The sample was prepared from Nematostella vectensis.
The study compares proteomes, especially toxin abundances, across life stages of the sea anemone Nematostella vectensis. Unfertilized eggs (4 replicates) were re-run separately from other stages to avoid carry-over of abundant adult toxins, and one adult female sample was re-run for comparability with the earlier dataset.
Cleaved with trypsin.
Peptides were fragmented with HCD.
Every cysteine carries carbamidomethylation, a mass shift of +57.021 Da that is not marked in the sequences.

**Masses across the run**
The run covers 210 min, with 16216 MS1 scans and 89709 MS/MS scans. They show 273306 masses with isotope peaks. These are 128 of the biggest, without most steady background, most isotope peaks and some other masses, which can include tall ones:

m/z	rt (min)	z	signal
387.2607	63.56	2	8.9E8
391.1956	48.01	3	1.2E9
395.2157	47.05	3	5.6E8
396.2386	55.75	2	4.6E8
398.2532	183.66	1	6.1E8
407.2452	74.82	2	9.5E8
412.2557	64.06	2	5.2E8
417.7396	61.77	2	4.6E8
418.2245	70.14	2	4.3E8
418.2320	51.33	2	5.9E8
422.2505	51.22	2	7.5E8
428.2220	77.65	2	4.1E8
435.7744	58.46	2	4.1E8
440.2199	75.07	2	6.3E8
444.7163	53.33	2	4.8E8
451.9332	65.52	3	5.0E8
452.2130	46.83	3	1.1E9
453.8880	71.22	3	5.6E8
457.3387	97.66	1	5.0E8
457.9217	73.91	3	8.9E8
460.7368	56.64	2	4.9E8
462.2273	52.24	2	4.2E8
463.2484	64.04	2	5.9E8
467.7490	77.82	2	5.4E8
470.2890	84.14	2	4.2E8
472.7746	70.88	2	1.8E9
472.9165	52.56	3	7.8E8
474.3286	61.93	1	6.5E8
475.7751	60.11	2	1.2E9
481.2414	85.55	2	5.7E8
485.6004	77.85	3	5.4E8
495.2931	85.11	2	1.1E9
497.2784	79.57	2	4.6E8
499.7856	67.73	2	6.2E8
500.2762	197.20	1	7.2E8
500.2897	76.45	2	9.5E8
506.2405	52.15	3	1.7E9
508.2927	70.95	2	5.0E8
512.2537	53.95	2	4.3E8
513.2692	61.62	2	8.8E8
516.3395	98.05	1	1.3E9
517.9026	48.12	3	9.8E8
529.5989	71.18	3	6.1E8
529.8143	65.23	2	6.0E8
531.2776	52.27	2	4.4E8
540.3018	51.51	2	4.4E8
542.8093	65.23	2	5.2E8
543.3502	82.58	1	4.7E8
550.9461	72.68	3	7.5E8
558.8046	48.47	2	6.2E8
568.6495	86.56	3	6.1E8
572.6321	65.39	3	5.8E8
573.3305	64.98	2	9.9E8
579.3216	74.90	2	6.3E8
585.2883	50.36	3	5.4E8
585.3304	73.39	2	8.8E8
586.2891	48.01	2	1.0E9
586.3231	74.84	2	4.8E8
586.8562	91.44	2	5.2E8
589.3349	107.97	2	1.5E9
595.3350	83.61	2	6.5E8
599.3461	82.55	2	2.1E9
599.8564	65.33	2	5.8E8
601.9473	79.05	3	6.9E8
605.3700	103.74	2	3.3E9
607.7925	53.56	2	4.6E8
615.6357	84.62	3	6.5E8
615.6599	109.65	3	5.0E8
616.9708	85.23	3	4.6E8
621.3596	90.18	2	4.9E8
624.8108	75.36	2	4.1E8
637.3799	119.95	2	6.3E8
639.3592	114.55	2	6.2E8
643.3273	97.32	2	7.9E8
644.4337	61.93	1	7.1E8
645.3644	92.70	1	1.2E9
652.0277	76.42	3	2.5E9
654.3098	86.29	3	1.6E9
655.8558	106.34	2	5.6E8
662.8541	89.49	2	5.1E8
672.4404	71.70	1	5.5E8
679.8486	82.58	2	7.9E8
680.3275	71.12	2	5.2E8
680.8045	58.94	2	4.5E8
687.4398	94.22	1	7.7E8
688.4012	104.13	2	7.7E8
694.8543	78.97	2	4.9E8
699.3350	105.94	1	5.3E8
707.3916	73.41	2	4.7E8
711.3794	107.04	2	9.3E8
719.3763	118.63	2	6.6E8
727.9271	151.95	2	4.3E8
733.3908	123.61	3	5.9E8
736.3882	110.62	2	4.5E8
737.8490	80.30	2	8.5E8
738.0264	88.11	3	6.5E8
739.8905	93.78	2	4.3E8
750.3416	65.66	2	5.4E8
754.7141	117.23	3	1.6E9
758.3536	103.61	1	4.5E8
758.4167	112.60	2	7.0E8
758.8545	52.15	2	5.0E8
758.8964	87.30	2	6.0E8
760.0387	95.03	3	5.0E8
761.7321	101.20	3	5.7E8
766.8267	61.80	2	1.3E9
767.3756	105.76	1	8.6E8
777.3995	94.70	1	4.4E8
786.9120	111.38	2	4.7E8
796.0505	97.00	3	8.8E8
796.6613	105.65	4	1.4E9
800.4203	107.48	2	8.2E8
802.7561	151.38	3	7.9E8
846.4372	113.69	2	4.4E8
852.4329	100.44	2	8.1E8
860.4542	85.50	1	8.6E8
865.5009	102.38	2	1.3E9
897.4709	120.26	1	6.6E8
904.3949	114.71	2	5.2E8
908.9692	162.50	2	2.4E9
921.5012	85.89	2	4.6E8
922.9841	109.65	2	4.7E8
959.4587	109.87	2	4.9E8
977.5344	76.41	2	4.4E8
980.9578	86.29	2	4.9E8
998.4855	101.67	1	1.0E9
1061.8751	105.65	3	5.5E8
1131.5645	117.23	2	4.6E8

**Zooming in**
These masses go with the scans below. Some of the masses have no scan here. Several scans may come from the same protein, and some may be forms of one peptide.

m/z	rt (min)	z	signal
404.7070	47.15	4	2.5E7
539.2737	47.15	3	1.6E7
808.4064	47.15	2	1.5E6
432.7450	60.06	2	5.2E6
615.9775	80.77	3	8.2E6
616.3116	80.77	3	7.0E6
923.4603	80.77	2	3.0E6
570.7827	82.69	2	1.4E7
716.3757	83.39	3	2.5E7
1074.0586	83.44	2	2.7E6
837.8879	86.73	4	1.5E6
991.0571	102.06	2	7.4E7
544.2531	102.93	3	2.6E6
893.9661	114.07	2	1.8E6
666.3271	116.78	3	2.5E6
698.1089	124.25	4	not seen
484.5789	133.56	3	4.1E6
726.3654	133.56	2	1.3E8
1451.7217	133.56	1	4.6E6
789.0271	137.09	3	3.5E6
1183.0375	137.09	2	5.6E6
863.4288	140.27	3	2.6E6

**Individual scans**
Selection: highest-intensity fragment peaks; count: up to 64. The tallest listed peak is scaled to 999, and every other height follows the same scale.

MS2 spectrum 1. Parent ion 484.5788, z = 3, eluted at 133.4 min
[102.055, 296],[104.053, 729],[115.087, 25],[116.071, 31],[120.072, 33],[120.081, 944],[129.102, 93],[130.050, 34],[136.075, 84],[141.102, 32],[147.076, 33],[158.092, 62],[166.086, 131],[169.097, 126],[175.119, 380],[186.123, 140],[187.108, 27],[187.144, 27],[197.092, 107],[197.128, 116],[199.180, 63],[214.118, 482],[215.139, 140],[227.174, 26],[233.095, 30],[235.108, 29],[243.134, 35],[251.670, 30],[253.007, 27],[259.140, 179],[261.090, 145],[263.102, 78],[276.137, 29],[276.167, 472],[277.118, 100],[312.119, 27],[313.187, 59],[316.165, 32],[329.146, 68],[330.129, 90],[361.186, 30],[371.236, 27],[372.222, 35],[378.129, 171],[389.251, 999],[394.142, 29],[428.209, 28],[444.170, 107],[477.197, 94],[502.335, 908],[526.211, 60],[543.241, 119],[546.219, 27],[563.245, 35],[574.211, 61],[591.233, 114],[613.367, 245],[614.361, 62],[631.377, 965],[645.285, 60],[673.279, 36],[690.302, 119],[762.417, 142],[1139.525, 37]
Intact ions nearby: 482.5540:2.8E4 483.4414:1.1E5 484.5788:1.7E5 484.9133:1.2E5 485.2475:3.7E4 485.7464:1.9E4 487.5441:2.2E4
Fragment annotation:
175.119  y(1)+ +R
276.167  y(2)+ +T
389.251  y(3)+ +L
502.335  y(4)+ +I
251.670  y(4)++
631.377  y(5)+ +E
762.417  y(6)+ +M
214.118  b(2)+ +VN
313.187  b(3)+ +V
428.209  b(4)+ +D
543.241  b(5)+ +D
690.302  b(6)+ +F
158.092  y(1)-NH3+
259.140  y(2)-NH3+
371.236  y(3)-H2O+
372.222  y(3)-NH3+
613.367  y(5)-H2O+
197.092  b(2)-NH3+
526.211  b(5)-NH3+
673.279  b(6)-NH3+
186.123  a(2)+
187.144  internal LT-CO
197.128  internal LT-H2O
199.180  internal IL-CO
215.139  internal LT
227.174  internal IL
233.095  internal ME-CO
235.108  internal DF-CO
243.134  internal EI
261.090  internal ME
263.102  internal DF
329.146  internal NVD
330.129  internal VDD
378.129  internal DDF
394.142  internal DFM
444.170  internal NVDD
477.197  internal VDDF
102.055  imm E
104.053  imm M
120.081  imm F
Sequence: VNVDDFMEILTR
Match probability: 0.99

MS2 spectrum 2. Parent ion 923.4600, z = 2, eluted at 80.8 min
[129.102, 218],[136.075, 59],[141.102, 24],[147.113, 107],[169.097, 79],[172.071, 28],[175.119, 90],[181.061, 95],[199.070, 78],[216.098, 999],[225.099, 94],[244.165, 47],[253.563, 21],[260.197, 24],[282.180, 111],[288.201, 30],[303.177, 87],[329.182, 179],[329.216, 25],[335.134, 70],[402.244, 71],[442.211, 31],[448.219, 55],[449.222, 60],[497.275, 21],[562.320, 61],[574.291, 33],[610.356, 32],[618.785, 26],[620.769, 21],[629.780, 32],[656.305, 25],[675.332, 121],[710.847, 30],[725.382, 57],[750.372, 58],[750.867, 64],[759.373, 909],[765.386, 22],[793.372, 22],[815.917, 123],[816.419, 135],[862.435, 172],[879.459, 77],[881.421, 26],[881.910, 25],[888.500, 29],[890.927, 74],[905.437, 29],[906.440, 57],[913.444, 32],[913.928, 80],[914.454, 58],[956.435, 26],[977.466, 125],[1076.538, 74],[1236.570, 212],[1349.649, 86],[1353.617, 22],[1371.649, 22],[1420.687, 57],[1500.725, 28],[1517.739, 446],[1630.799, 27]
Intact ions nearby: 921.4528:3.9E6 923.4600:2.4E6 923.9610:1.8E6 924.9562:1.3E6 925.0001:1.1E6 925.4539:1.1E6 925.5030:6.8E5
Fragment annotation:
147.113  y(1)+ +K
260.197  y(2)+ +L
562.320  y(5)+ +TNS
725.382  y(6)+ +Y
862.435  y(7)+ +H
977.466  y(8)+ +D
1076.538  y(9)+ +V
1236.570  y(10)+ +C
618.785  y(10)++
1349.649  y(11)+ +L
675.332  y(11)++
1420.687  y(12)+ +A
710.847  y(12)++
1517.739  y(13)+ +P
759.373  y(13)++
815.917  y(14)++ +L
216.098  b(2)+ +SQ
329.182  b(3)+ +L
497.275  b(5)+ +PA
610.356  b(6)+ +L
129.102  y(1)-H2O+
329.216  y(3)-H2O+
1500.725  y(13)-NH3+
750.372  y(13)-H2O++
750.867  y(13)-NH3++
199.070  b(2)-NH3+
914.454  precursor-H2O++
141.102  internal PA-CO
169.097  internal PA
282.180  internal LPA
442.211  internal PALC
656.305  internal PALCVD
136.075  imm Y
816.419  y(14)++ 13C
Sequence: SQLPALCVDHYTNSLK
Match probability: 0.99

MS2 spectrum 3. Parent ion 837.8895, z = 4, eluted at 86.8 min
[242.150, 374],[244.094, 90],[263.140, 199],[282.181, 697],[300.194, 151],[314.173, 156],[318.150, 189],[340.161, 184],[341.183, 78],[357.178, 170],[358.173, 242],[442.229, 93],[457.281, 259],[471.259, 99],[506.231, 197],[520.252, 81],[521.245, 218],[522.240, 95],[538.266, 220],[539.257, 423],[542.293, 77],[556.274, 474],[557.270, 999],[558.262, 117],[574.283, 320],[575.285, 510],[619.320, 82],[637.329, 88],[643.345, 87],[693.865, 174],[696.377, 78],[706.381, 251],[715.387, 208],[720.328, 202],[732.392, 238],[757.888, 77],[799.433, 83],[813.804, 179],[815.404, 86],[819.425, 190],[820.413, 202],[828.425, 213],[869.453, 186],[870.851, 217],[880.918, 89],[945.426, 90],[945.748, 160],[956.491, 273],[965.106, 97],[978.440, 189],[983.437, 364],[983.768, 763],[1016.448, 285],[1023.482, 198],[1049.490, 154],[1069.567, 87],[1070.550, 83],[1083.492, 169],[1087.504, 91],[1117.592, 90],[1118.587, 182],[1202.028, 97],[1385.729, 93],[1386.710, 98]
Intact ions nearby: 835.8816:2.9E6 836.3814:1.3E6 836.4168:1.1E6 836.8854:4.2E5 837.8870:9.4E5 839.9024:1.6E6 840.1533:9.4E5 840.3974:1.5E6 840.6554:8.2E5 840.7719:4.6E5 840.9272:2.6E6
Fragment annotation:
457.281  y(4)+
732.392  y(7)+ +SST
869.453  y(8)+ +H
956.491  y(9)+ +S
1069.567  y(10)+ +L
1385.729  y(14)+
757.888  y(15)++ +E
815.404  y(16)++ +D
880.918  y(17)++ +M
945.426  y(25)+++
983.437  y(27)+++ +GG
1016.448  y(28)+++ +V
1049.490  y(29)+++ +V
300.194  b(3)+ +VTV
314.173  y(6)-H2O++
282.181  b(3)-H2O+
983.768  y(27)+++ 13C
Sequence: VTVVGGPQAHCWYMMDETGSALSHSSTPNVK at M+2
Match probability: 0.90

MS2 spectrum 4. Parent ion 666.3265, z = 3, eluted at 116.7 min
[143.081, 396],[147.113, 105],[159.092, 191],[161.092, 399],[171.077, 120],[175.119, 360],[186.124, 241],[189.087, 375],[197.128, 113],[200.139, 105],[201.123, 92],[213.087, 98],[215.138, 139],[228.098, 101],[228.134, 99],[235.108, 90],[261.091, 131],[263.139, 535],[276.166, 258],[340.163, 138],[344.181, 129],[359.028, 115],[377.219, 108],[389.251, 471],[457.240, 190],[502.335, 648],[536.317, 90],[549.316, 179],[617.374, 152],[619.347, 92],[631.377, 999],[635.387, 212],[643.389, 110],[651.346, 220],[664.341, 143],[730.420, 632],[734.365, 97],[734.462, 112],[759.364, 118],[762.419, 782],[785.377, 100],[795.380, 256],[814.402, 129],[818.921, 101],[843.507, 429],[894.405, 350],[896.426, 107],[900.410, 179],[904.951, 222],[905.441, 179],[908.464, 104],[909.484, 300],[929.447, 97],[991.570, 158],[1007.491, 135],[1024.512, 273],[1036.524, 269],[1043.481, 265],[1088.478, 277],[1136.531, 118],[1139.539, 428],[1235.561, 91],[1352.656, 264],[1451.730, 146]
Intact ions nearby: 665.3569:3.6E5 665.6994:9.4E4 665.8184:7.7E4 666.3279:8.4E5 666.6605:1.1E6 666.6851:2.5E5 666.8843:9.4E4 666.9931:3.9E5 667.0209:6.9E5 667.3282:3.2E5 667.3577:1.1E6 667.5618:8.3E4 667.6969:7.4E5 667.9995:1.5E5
Against scan 1, the neutral mass is about 545.24 Da heavier. Shared peaks include that scan's y(1)+, y(2)+, y(3)+, y(4)+, y(5)+ and y(6)+. Moved by the same mass: scan 1's b(2)+ to 759.364 (b(8)+ here), b(5)+ to 1088.478 (b(11)+ here), b(6)+ to 1235.561 (b(12)+ here).
Fragment annotation:
175.119  y(1)+ +R
276.166  y(2)+ +T
389.251  y(3)+ +L
502.335  y(4)+ +I
631.377  y(5)+ +E
762.419  y(6)+ +M
909.484  y(7)+ +F
1024.512  y(8)+ +D
1139.539  y(9)+ +D
1352.656  y(11)+ +NV
1451.730  y(12)+ +V
818.921  y(14)++ +GK
904.951  y(16)++ +GD
189.087  b(2)+ +ST
759.364  b(8)+
1088.478  b(11)+ +VDD
1235.561  b(12)+ +F
186.124  y(3)-H2O++
1007.491  y(8)-NH3+
896.426  y(16)-NH3++
171.077  b(2)-H2O+
228.098  b(3)-H2O+
161.092  a(2)+
197.128  internal LT-H2O
215.138  internal LT
261.091  internal ME
Sequence: STGDGKVNVDDFMEILTR
Match probability: 0.99

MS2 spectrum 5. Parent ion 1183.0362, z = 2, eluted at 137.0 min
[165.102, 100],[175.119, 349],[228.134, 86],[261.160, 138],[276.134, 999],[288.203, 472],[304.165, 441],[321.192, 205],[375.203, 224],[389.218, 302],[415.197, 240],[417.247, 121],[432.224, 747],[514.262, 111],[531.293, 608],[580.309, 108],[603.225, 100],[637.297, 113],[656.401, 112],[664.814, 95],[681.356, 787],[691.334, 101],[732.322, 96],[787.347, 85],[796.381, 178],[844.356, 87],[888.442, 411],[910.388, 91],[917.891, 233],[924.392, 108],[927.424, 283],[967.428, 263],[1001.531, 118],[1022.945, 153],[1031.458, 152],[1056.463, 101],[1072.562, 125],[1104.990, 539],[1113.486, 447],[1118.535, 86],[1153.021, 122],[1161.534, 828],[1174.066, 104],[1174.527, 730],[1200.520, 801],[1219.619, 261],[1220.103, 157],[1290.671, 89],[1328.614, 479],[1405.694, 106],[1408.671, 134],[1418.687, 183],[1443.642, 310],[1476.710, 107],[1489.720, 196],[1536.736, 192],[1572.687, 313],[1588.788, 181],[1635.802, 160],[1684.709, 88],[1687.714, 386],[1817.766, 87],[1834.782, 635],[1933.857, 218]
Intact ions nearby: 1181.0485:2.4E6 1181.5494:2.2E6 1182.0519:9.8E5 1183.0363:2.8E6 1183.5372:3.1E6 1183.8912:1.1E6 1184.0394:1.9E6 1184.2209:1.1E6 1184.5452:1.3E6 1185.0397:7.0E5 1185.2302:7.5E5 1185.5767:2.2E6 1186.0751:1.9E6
Fragment annotation:
175.119  y(1)+ +R
288.203  y(2)+ +L
417.247  y(3)+ +E
580.309  y(4)+ +Y
681.356  y(5)+ +T
796.381  y(6)+ +D
927.424  y(7)+ +M
1056.463  y(8)+ +E
1113.486  y(9)+ +G
1200.520  y(10)+ +S
1328.614  y(11)+ +K
664.814  y(11)++
1443.642  y(12)+ +D
1572.687  y(13)+ +E
1687.714  y(14)+ +D
844.356  y(14)++
1834.782  y(15)+ +F
917.891  y(15)++
1933.857  y(16)+ +V
967.428  y(16)++
1031.458  y(17)++ +Q
1104.990  y(18)++ +F
304.165  b(2)+ +(+43.01)-IF
432.224  b(3)+ +Q
531.293  b(4)+ +V
1684.709  b(14)+
1817.766  y(15)-NH3+
1022.945  y(17)-NH3++
415.197  b(3)-NH3+
514.262  b(4)-NH3+
1174.527  precursor-NH3++
228.134  internal QV
276.134  internal FQ
375.203  internal FQV
Sequence: (+43.01)-IFQVFDEDKSGEMDTYELR
Match probability: 0.90

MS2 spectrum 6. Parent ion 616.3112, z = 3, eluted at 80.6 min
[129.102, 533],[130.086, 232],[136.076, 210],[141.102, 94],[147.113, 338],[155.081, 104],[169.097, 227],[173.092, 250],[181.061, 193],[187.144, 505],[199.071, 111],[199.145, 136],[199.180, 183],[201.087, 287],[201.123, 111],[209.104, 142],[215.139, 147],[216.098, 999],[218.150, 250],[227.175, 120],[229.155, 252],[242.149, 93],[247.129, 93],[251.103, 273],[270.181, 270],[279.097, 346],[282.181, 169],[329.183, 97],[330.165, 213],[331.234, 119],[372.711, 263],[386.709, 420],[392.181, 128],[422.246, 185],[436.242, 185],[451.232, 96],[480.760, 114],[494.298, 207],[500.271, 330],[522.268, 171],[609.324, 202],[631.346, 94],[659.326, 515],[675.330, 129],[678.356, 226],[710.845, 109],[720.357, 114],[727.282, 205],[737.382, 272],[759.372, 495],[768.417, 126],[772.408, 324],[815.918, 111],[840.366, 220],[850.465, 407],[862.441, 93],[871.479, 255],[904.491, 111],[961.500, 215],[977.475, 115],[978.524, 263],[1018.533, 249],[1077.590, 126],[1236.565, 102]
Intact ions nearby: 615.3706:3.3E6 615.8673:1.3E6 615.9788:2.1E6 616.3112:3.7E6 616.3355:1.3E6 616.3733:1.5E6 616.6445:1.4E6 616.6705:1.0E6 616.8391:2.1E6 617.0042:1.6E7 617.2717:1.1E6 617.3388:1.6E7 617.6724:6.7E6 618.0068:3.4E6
Fragment annotation:
147.113  y(1)+ +K
862.441  y(7)+
977.475  y(8)+ +D
1236.565  y(10)+ +CV
675.330  y(11)++ +L
710.845  y(12)++ +A
759.372  y(13)++ +P
815.918  y(14)++ +L
216.098  b(2)+ +SQ
329.183  b(3)+ +L
129.102  y(1)-H2O+
130.086  y(1)-NH3+
199.071  b(2)-NH3+
282.181  internal LPA
136.076  imm Y
Sequence: SQLPALCVDHYTNSLK at M+1
Match probability: 0.99

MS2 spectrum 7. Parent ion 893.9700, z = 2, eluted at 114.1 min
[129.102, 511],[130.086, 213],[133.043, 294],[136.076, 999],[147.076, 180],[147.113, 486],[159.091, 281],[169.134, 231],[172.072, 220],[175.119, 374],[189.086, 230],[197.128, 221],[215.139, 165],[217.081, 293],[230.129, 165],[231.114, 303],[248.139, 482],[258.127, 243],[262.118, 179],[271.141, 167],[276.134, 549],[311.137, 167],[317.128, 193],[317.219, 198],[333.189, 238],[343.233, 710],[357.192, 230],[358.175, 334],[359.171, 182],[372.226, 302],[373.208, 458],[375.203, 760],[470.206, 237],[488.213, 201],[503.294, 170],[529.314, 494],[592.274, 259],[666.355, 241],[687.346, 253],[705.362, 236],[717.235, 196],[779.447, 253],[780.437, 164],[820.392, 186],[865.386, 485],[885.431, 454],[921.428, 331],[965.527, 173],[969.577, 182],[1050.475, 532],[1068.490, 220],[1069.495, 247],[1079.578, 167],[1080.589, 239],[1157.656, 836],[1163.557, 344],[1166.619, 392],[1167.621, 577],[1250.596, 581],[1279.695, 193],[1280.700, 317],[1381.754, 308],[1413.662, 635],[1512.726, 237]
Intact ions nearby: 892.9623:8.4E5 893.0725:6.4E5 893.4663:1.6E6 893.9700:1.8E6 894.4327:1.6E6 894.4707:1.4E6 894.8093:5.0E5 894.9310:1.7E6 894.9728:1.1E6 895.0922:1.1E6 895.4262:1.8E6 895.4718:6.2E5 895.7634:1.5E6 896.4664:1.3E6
Fragment annotation:
175.119  y(1)+ +R
333.189  y(3)+ +SA
503.294  y(5)+ +AV
666.355  y(6)+ +Y
779.447  y(7)+ +L
965.527  y(9)+ +SV
1079.578  y(10)+ +N
1166.619  y(11)+ +S
1279.695  y(12)+ +L
820.392  b(8)+
488.213  b(5)-H2O+
136.076  imm Y
1080.589  y(10)+ 13C
1167.621  y(11)+ 13C
1280.700  y(12)+ 13C
Sequence: EAGFTLSNSVLYAVSAR at M+2
Match probability: 0.99

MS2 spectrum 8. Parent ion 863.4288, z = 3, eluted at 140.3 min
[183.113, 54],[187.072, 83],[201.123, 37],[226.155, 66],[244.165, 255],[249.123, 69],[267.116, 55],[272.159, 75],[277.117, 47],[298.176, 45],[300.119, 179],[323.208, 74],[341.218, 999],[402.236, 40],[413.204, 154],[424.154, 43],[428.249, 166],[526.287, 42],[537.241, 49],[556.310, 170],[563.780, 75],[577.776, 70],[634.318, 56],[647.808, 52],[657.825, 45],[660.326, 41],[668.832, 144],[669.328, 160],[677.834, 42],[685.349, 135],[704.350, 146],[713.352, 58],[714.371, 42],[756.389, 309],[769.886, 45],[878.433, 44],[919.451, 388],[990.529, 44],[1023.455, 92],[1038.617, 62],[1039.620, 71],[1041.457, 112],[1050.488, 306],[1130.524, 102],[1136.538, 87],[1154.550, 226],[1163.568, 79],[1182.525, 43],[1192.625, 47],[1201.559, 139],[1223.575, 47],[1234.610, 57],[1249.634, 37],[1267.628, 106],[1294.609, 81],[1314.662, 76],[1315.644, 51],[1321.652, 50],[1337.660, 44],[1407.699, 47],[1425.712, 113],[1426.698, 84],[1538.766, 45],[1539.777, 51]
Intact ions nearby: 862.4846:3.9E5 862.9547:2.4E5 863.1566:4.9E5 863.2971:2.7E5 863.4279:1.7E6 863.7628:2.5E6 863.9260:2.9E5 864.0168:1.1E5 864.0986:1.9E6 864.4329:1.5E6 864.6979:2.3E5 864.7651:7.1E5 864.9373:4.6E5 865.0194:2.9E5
Fragment annotation:
244.165  y(2)+ +PK
341.218  y(3)+ +P
428.249  y(4)+ +S
556.310  y(6)+ +GA
685.349  y(7)+ +E
756.389  y(8)+ +A
919.451  y(9)+ +Y
1050.488  y(10)+ +M
1163.568  y(11)+ +L
1234.610  y(12)+ +A
1321.652  y(13)+ +S
277.117  b(2)+ +EF
1041.457  b(9)+
1154.550  b(10)+ +L
577.776  b(10)++
1267.628  b(11)+ +I
634.318  b(11)++
677.834  b(12)++ +S
1425.712  b(13)+ +A
713.352  b(13)++
1538.766  b(14)+ +L
769.886  b(14)++
226.155  y(2)-H2O+
323.208  y(3)-H2O+
1023.455  b(9)-H2O+
1136.538  b(10)-H2O+
668.832  b(12)-H2O++
669.328  b(12)-NH3++
1407.699  b(13)-H2O+
704.350  b(13)-H2O++
249.123  a(2)+
183.113  internal IS-H2O
187.072  internal EG
201.123  internal IS
272.159  internal ISA
424.154  internal GHND
1539.777  b(14)+ 13C
Sequence: EFLDLGHNDLISALMYAEGASPPK
Match probability: 0.99

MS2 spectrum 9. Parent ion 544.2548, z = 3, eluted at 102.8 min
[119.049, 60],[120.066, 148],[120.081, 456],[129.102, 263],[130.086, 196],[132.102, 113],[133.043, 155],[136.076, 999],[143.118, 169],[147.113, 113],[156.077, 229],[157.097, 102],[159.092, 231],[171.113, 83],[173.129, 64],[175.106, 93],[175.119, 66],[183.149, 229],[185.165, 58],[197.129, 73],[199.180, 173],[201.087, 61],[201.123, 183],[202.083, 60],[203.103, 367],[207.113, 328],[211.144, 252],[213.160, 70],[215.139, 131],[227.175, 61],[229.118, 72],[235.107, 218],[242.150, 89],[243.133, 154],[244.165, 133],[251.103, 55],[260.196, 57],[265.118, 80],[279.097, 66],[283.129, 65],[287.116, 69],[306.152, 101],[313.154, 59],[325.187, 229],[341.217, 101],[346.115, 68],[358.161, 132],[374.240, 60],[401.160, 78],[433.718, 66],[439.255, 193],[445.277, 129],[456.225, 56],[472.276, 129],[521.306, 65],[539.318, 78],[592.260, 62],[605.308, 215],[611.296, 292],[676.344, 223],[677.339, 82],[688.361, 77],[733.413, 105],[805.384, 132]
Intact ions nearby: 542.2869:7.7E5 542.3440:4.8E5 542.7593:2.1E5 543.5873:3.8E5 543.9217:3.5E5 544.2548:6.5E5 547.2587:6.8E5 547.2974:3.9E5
Fragment annotation:
147.113  y(1)+ +K
260.196  y(2)+ +L
374.240  y(3)+ +N
445.277  y(4)+ +A
605.308  y(5)+ +C
676.344  y(6)+ +A
805.384  y(7)+ +E
235.107  b(2)+ +SF
592.260  b(5)+ +LED
129.102  y(1)-H2O+
130.086  y(1)-NH3+
207.113  a(2)+
346.115  internal CAN
358.161  internal LED
120.081  imm F
133.043  imm C(cam)
136.076  imm Y
Sequence: SFLEDYAEACANLK
Match probability: 0.99

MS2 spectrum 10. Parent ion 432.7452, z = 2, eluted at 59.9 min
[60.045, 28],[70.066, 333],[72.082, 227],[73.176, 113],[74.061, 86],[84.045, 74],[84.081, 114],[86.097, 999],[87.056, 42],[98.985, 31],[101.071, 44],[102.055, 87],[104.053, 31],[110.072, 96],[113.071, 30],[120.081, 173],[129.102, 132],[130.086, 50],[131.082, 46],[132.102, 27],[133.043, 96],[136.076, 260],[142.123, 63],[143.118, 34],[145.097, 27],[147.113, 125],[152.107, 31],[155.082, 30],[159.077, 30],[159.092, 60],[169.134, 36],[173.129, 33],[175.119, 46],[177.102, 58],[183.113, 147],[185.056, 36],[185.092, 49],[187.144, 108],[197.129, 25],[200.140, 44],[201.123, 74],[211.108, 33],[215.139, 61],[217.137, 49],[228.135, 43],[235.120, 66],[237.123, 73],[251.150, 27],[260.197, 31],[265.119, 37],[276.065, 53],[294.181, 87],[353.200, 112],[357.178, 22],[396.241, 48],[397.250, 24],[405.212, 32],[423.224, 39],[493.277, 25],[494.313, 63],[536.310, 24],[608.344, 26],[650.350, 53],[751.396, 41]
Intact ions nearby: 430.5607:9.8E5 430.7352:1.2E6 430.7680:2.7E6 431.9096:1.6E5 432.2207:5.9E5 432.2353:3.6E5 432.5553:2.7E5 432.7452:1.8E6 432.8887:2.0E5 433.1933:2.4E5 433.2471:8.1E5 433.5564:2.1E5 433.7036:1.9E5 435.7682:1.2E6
Fragment annotation:
147.113  y(1)+ +K
294.181  y(2)+ +F
423.224  y(3)+ +E
536.310  y(4)+ +I
650.350  y(5)+ +N
751.396  y(6)+ +T
215.139  b(2)+ +LT
129.102  y(1)-H2O+
130.086  y(1)-NH3+
405.212  y(3)-H2O+
197.129  b(2)-H2O+
187.144  a(2)+
357.178  internal NIE
74.061  imm T
84.045  imm E-H2O
84.081  imm K-NH3
86.097  imm L/I
87.056  imm N
102.055  imm E
120.081  imm F
Sequence: LTNIEFK
Match probability: 0.95

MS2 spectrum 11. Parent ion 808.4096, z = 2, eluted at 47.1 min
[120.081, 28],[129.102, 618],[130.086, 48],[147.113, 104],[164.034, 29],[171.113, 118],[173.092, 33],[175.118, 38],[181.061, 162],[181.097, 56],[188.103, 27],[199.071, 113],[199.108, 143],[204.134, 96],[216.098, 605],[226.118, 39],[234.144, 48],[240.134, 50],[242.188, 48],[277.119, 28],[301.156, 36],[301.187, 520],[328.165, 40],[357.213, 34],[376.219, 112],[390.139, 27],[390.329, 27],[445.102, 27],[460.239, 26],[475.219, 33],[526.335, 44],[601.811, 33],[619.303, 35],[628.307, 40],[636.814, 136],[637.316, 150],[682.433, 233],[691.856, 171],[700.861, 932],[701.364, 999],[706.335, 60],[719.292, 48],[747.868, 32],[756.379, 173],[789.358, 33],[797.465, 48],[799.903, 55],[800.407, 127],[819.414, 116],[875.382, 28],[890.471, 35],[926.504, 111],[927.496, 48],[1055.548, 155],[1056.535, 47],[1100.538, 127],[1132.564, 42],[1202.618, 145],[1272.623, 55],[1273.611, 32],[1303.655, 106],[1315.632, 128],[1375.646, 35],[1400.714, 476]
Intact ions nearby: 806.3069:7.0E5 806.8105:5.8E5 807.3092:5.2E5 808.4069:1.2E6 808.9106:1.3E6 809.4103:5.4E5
Fragment annotation:
147.113  y(1)+ +K
204.134  y(2)+ +G
301.187  y(3)+ +P
526.335  y(5)+ +PK
682.433  y(6)+ +R
797.465  y(7)+ +D
926.504  y(8)+ +E
1055.548  y(9)+ +E
1202.618  y(10)+ +F
601.811  y(10)++
1303.655  y(11)+ +T
1400.714  y(12)+ +P
700.861  y(12)++
216.098  b(2)+ +SQ
1315.632  b(11)+
129.102  y(1)-H2O+
130.086  y(1)-NH3+
691.856  y(12)-H2O++
756.379  y(13)-NH3++
199.071  b(2)-NH3+
188.103  a(2)+
171.113  internal PT-CO
181.097  internal PT-H2O
199.108  internal PT
226.118  internal QP
277.119  internal FE
475.219  internal PTFE
719.292  internal PTFEED
120.081  imm F
701.364  y(12)++ 13C
Sequence: SQPTFEEDRPKPGK
Match probability: 0.99

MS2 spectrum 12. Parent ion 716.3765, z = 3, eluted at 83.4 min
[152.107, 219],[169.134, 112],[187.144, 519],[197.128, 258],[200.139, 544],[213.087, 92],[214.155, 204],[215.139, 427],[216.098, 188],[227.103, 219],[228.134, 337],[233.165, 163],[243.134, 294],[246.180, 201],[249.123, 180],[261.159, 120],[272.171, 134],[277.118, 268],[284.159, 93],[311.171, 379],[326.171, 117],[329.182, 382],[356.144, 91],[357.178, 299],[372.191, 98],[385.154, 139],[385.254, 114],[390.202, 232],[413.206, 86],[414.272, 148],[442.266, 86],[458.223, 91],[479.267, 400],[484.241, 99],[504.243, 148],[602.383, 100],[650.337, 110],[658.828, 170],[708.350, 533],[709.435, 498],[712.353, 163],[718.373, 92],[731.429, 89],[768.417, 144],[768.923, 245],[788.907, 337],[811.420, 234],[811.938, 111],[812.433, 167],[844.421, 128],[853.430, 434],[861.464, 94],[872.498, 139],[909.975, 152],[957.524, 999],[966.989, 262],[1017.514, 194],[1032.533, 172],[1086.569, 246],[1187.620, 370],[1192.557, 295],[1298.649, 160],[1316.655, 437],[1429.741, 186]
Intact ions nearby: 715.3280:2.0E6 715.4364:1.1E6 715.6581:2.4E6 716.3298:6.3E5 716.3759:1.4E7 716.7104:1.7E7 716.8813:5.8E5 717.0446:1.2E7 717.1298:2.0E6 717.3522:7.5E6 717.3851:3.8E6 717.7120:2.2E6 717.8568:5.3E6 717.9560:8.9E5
Fragment annotation:
246.180  y(2)+ +VK
602.383  y(5)+ +KEV
731.429  y(6)+ +E
957.524  y(8)+ +PE
479.267  y(8)++
1086.569  y(9)+ +E
1187.620  y(10)+ +T
1316.655  y(11)+ +E
658.828  y(11)++
1429.741  y(12)+ +I
788.907  y(13)++ +F
853.430  y(14)++ +E
909.975  y(15)++ +I
966.989  y(16)++ +N
1017.514  y(17)++ +T
215.139  b(2)+ +LT
329.182  b(3)+ +N
442.266  b(4)+ +I
718.373  b(6)+ +EF
1298.649  y(11)-H2O+
844.421  y(14)-H2O++
197.128  b(2)-H2O+
311.171  b(3)-H2O+
187.144  a(2)+
414.272  a(4)+
200.139  internal NI-CO
216.098  internal TN
227.103  internal EP
228.134  internal NI
233.165  internal FI-CO
243.134  internal IE
249.123  internal EF-CO
261.159  internal FI
277.118  internal EF
356.144  internal EPE
357.178  internal NIE
372.191  internal IEF-H2O
390.202  internal IEF
458.223  internal TNIE
484.241  internal PEEK
504.243  internal NIEF
712.353  internal PEEKEV
Sequence: LTNIEFIETEPEEKEVVK
Match probability: 0.99
Further peaks fit a co-eluting peptide: QICCYPNILPR (2+), giving y(2)+ 272.171, y(3)+ 385.254, y(6)+ 709.435, y(7)+ 872.498, y(8)+ 1032.533, y(9)+ 1192.557

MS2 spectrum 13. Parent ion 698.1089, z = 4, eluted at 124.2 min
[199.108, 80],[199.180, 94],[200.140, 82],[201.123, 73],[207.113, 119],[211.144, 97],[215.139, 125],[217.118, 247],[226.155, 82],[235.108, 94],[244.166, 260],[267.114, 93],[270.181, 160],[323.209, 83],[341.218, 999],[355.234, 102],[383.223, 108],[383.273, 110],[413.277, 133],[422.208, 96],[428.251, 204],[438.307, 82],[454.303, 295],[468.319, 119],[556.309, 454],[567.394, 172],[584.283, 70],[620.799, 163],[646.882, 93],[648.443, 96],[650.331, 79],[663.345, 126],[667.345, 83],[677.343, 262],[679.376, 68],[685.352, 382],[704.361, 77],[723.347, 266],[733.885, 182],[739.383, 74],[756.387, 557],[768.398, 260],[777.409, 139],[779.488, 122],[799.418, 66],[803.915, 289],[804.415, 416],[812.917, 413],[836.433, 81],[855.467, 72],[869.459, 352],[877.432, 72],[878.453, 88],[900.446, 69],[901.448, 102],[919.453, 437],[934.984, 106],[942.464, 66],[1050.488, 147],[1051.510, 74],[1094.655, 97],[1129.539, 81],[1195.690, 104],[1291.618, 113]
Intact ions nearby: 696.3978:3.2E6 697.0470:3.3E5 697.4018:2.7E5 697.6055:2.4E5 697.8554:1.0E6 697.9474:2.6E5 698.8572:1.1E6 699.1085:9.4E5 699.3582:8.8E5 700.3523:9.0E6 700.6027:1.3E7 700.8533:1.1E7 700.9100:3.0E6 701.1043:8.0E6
Fragment annotation:
244.166  y(2)+ +PK
341.218  y(3)+ +P
428.251  y(4)+ +S
556.309  y(6)+ +GA
685.352  y(7)+ +E
756.387  y(8)+ +A
919.453  y(9)+ +Y
1050.488  y(10)+ +M
200.140  b(2)+ +AK
704.361  b(6)+
620.799  b(11)++
677.343  b(12)++ +L
733.885  b(13)++ +I
777.409  b(14)++ +S
812.917  b(15)++ +A
869.459  b(16)++ +L
934.984  b(17)++ +M
226.155  y(2)-H2O+
323.209  y(3)-H2O+
667.345  y(7)-H2O+
901.448  y(9)-H2O+
768.398  b(14)-H2O++
803.915  b(15)-H2O++
804.415  b(15)-NH3++
201.123  internal IS
207.113  internal YA-CO
235.108  internal YA
Sequence: AKEFLDLGHNDLISALMYAEGASPPK at M+2
Match probability: 0.99

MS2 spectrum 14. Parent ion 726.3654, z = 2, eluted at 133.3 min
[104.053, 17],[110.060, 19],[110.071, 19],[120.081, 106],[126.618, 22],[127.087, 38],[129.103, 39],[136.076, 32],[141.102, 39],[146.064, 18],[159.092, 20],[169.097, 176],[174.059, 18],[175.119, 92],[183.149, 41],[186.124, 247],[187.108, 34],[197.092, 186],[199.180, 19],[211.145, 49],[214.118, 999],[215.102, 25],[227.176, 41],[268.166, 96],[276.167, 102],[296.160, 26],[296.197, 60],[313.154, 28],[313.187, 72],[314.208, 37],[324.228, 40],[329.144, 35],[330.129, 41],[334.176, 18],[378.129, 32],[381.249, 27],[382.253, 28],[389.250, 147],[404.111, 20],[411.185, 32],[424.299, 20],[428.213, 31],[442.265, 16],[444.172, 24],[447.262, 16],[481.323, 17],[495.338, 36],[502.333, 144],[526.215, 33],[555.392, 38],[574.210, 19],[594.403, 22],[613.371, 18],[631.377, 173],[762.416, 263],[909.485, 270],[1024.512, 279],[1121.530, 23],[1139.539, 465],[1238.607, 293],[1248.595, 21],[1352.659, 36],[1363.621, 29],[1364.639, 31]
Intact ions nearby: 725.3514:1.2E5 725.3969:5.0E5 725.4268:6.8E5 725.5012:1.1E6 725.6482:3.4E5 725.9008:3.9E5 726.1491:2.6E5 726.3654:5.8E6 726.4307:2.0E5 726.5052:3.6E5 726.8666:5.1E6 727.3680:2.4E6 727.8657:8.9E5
Same neutral mass as scan 1, at another charge and at about the same time. Shared peaks include that scan's b(3)+, b(4)+, y(1)+, y(2)+, y(3)+, y(4)+, y(5)+ and y(6)+.
Fragment annotation:
175.119  y(1)+ +R
276.167  y(2)+ +T
389.250  y(3)+ +L
502.333  y(4)+ +I
631.377  y(5)+ +E
762.416  y(6)+ +M
909.485  y(7)+ +F
1024.512  y(8)+ +D
1139.539  y(9)+ +D
1238.607  y(10)+ +V
1352.659  y(11)+ +N
214.118  b(2)+ +VN
313.187  b(3)+ +V
428.213  b(4)+ +D
613.371  y(5)-H2O+
1121.530  y(9)-H2O+
197.092  b(2)-NH3+
296.160  b(3)-NH3+
411.185  b(4)-NH3+
526.215  b(5)-NH3+
186.124  a(2)+
187.108  internal VD-CO
199.180  internal IL-CO
215.102  internal VD
227.176  internal IL
329.144  internal NVD
330.129  internal VDD
378.129  internal DDF
444.172  internal NVDD
104.053  imm M
120.081  imm F
Sequence: VNVDDFMEILTR
Match probability: 0.99

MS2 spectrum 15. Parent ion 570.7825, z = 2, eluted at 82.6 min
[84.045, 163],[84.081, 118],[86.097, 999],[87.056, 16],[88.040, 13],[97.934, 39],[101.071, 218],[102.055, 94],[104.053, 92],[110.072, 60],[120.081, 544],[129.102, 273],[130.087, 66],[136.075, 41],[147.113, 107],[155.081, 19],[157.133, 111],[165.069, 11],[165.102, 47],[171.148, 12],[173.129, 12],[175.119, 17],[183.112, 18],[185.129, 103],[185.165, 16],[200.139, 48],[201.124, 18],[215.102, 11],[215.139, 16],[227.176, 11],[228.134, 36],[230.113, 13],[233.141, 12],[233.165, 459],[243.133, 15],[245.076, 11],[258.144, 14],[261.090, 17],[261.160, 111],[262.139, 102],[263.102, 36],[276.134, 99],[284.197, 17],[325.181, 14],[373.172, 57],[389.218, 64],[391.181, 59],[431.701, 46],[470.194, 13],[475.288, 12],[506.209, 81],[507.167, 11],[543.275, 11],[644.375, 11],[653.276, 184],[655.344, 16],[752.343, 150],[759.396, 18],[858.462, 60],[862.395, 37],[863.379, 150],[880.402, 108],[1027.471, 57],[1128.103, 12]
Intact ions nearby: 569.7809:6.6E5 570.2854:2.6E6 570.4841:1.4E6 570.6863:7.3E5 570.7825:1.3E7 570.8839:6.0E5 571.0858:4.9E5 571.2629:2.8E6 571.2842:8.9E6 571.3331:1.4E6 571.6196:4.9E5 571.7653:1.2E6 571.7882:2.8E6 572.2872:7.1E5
Fragment annotation:
147.113  y(1)+ +K
262.139  y(2)+ +D
391.181  y(3)+ +E
506.209  y(4)+ +D
653.276  y(5)+ +F
752.343  y(6)+ +V
880.402  y(7)+ +Q
1027.471  y(8)+ +F
261.160  b(2)+ +IF
389.218  b(3)+ +Q
129.102  y(1)-H2O+
130.087  y(1)-NH3+
373.172  y(3)-H2O+
863.379  y(7)-NH3+
431.701  y(7)-H2O++
862.395  b(7)-NH3+
233.165  a(2)+
200.139  internal QV-CO
228.134  internal QV
245.076  internal DE
263.102  internal FD
276.134  internal FQ
84.045  imm E-H2O
84.081  imm K-NH3
86.097  imm L/I
88.040  imm D
101.071  imm Q
102.055  imm E
120.081  imm F
Sequence: IFQVFDEDK
Match probability: 0.99

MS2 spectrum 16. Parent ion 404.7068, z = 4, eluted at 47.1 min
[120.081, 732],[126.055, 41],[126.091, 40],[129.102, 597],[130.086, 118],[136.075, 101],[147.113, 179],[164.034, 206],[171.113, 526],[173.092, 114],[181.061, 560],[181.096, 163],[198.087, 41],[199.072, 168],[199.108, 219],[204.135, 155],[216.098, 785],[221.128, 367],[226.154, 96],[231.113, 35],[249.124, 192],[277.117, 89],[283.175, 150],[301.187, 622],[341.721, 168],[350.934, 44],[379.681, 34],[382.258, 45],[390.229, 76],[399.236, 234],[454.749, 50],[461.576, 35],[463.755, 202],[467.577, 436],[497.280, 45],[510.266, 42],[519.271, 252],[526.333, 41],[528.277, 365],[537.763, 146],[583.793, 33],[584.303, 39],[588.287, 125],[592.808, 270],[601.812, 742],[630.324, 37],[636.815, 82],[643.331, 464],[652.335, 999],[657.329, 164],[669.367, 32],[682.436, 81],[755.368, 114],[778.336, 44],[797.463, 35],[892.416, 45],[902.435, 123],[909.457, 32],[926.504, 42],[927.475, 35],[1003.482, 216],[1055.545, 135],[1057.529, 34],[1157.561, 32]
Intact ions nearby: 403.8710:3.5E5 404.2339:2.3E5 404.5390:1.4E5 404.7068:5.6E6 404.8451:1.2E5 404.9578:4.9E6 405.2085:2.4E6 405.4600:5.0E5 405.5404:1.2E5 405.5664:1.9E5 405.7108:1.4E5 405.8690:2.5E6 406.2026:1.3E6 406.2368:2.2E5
The same neutral mass as scan 11, in a different charge state and at about the same time. Recurring here: that scan's y(2)+, y(3)+, y(5)+, y(6)+, y(7)+, y(8)+, y(9)+ and y(10)++.
Fragment annotation:
147.113  y(1)+ +K
204.135  y(2)+ +G
301.187  y(3)+ +P
526.333  y(5)+ +PK
682.436  y(6)+ +R
341.721  y(6)++
797.463  y(7)+ +D
399.236  y(7)++
926.504  y(8)+ +E
463.755  y(8)++
1055.545  y(9)+ +E
528.277  y(9)++
601.812  y(10)++ +F
652.335  y(11)++ +T
467.577  y(12)+++ +P
350.934  y(12)++++
510.266  y(13)+++ +Q
216.098  b(2)+ +SQ
129.102  y(1)-H2O+
130.086  y(1)-NH3+
283.175  y(3)-H2O+
390.229  y(7)-H2O++
454.749  y(8)-H2O++
519.271  y(9)-H2O++
592.808  y(10)-H2O++
643.331  y(11)-H2O++
198.087  b(2)-H2O+
199.072  b(2)-NH3+
171.113  internal PT-CO
181.096  internal PT-H2O
199.108  internal PT
221.128  internal TF-CO
226.154  internal PK
231.113  internal TF-H2O
249.124  internal TF
277.117  internal FE
382.258  internal RPK
497.280  internal DRPK
120.081  imm F
Sequence: SQPTFEEDRPKPGK
Match probability: 0.99

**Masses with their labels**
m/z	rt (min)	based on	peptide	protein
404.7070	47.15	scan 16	SQPTFEEDRPKPGK	Uncharacterized protein (A7RX44)
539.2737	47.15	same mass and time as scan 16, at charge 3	SQPTFEEDRPKPGK	Uncharacterized protein (A7RX44)
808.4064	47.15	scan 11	SQPTFEEDRPKPGK	Uncharacterized protein (A7RX44)
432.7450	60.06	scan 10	LTNIEFK	Uncharacterized protein (A7RX44)
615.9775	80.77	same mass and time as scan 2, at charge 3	SQLPALCVDHYTNSLK	CS domain-containing protein (A7SHP9)
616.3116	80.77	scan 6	SQLPALCVDHYTNSLK at M+1	CS domain-containing protein (A7SHP9)
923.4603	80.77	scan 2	SQLPALCVDHYTNSLK	CS domain-containing protein (A7SHP9)
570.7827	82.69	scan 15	IFQVFDEDK	Uncharacterized protein (A7S7W7)
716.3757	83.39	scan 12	LTNIEFIETEPEEKEVVK	Uncharacterized protein (A7RX44)
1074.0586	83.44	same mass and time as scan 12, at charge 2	LTNIEFIETEPEEKEVVK	Uncharacterized protein (A7RX44)
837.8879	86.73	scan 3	VTVVGGPQAHCWYMMDETGSALSHSSTPNVK at M+2	CS domain-containing protein (A7SHP9)
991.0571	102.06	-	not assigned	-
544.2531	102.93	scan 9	SFLEDYAEACANLK	CS domain-containing protein (A7SHP9)
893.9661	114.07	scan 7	EAGFTLSNSVLYAVSAR at M+2	Uncharacterized protein (A7S7W7)
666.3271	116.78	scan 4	STGDGKVNVDDFMEILTR	Uncharacterized protein (A7S7W7)
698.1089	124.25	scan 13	AKEFLDLGHNDLISALMYAEGASPPK at M+2	CS domain-containing protein (A7SHP9)
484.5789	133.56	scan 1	VNVDDFMEILTR	Uncharacterized protein (A7S7W7)
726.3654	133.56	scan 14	VNVDDFMEILTR	Uncharacterized protein (A7S7W7)
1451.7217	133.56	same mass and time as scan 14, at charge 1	VNVDDFMEILTR	Uncharacterized protein (A7S7W7)
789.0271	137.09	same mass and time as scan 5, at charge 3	(+43.01)-IFQVFDEDKSGEMDTYELR	Uncharacterized protein (A7S7W7)
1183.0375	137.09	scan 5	(+43.01)-IFQVFDEDKSGEMDTYELR	Uncharacterized protein (A7S7W7)
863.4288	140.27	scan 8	EFLDLGHNDLISALMYAEGASPPK	CS domain-containing protein (A7SHP9)

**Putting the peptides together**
- Scans 1, 4, 5, 7, 14 and 15: 5 peptides of Uncharacterized protein (NEMVEDRAFT_v1g243450, A7S7W7). These scans cover residues 587-605, 610-626 and 628-645 of its 678 residues.
- Scans 2, 3, 6, 8, 9 and 13: 5 peptides of CS domain-containing protein (NEMVEDRAFT_v1g245344, A7SHP9). These scans cover residues 142-167, 362-392, 455-468 and 580-595 of its 815 residues.
- Scans 10, 11, 12 and 16: 3 peptides of Uncharacterized protein (NEMVEDRAFT_v1g241282, A7RX44). These scans cover residues 30-43, 141-158 and 445-451 of its 1747 residues.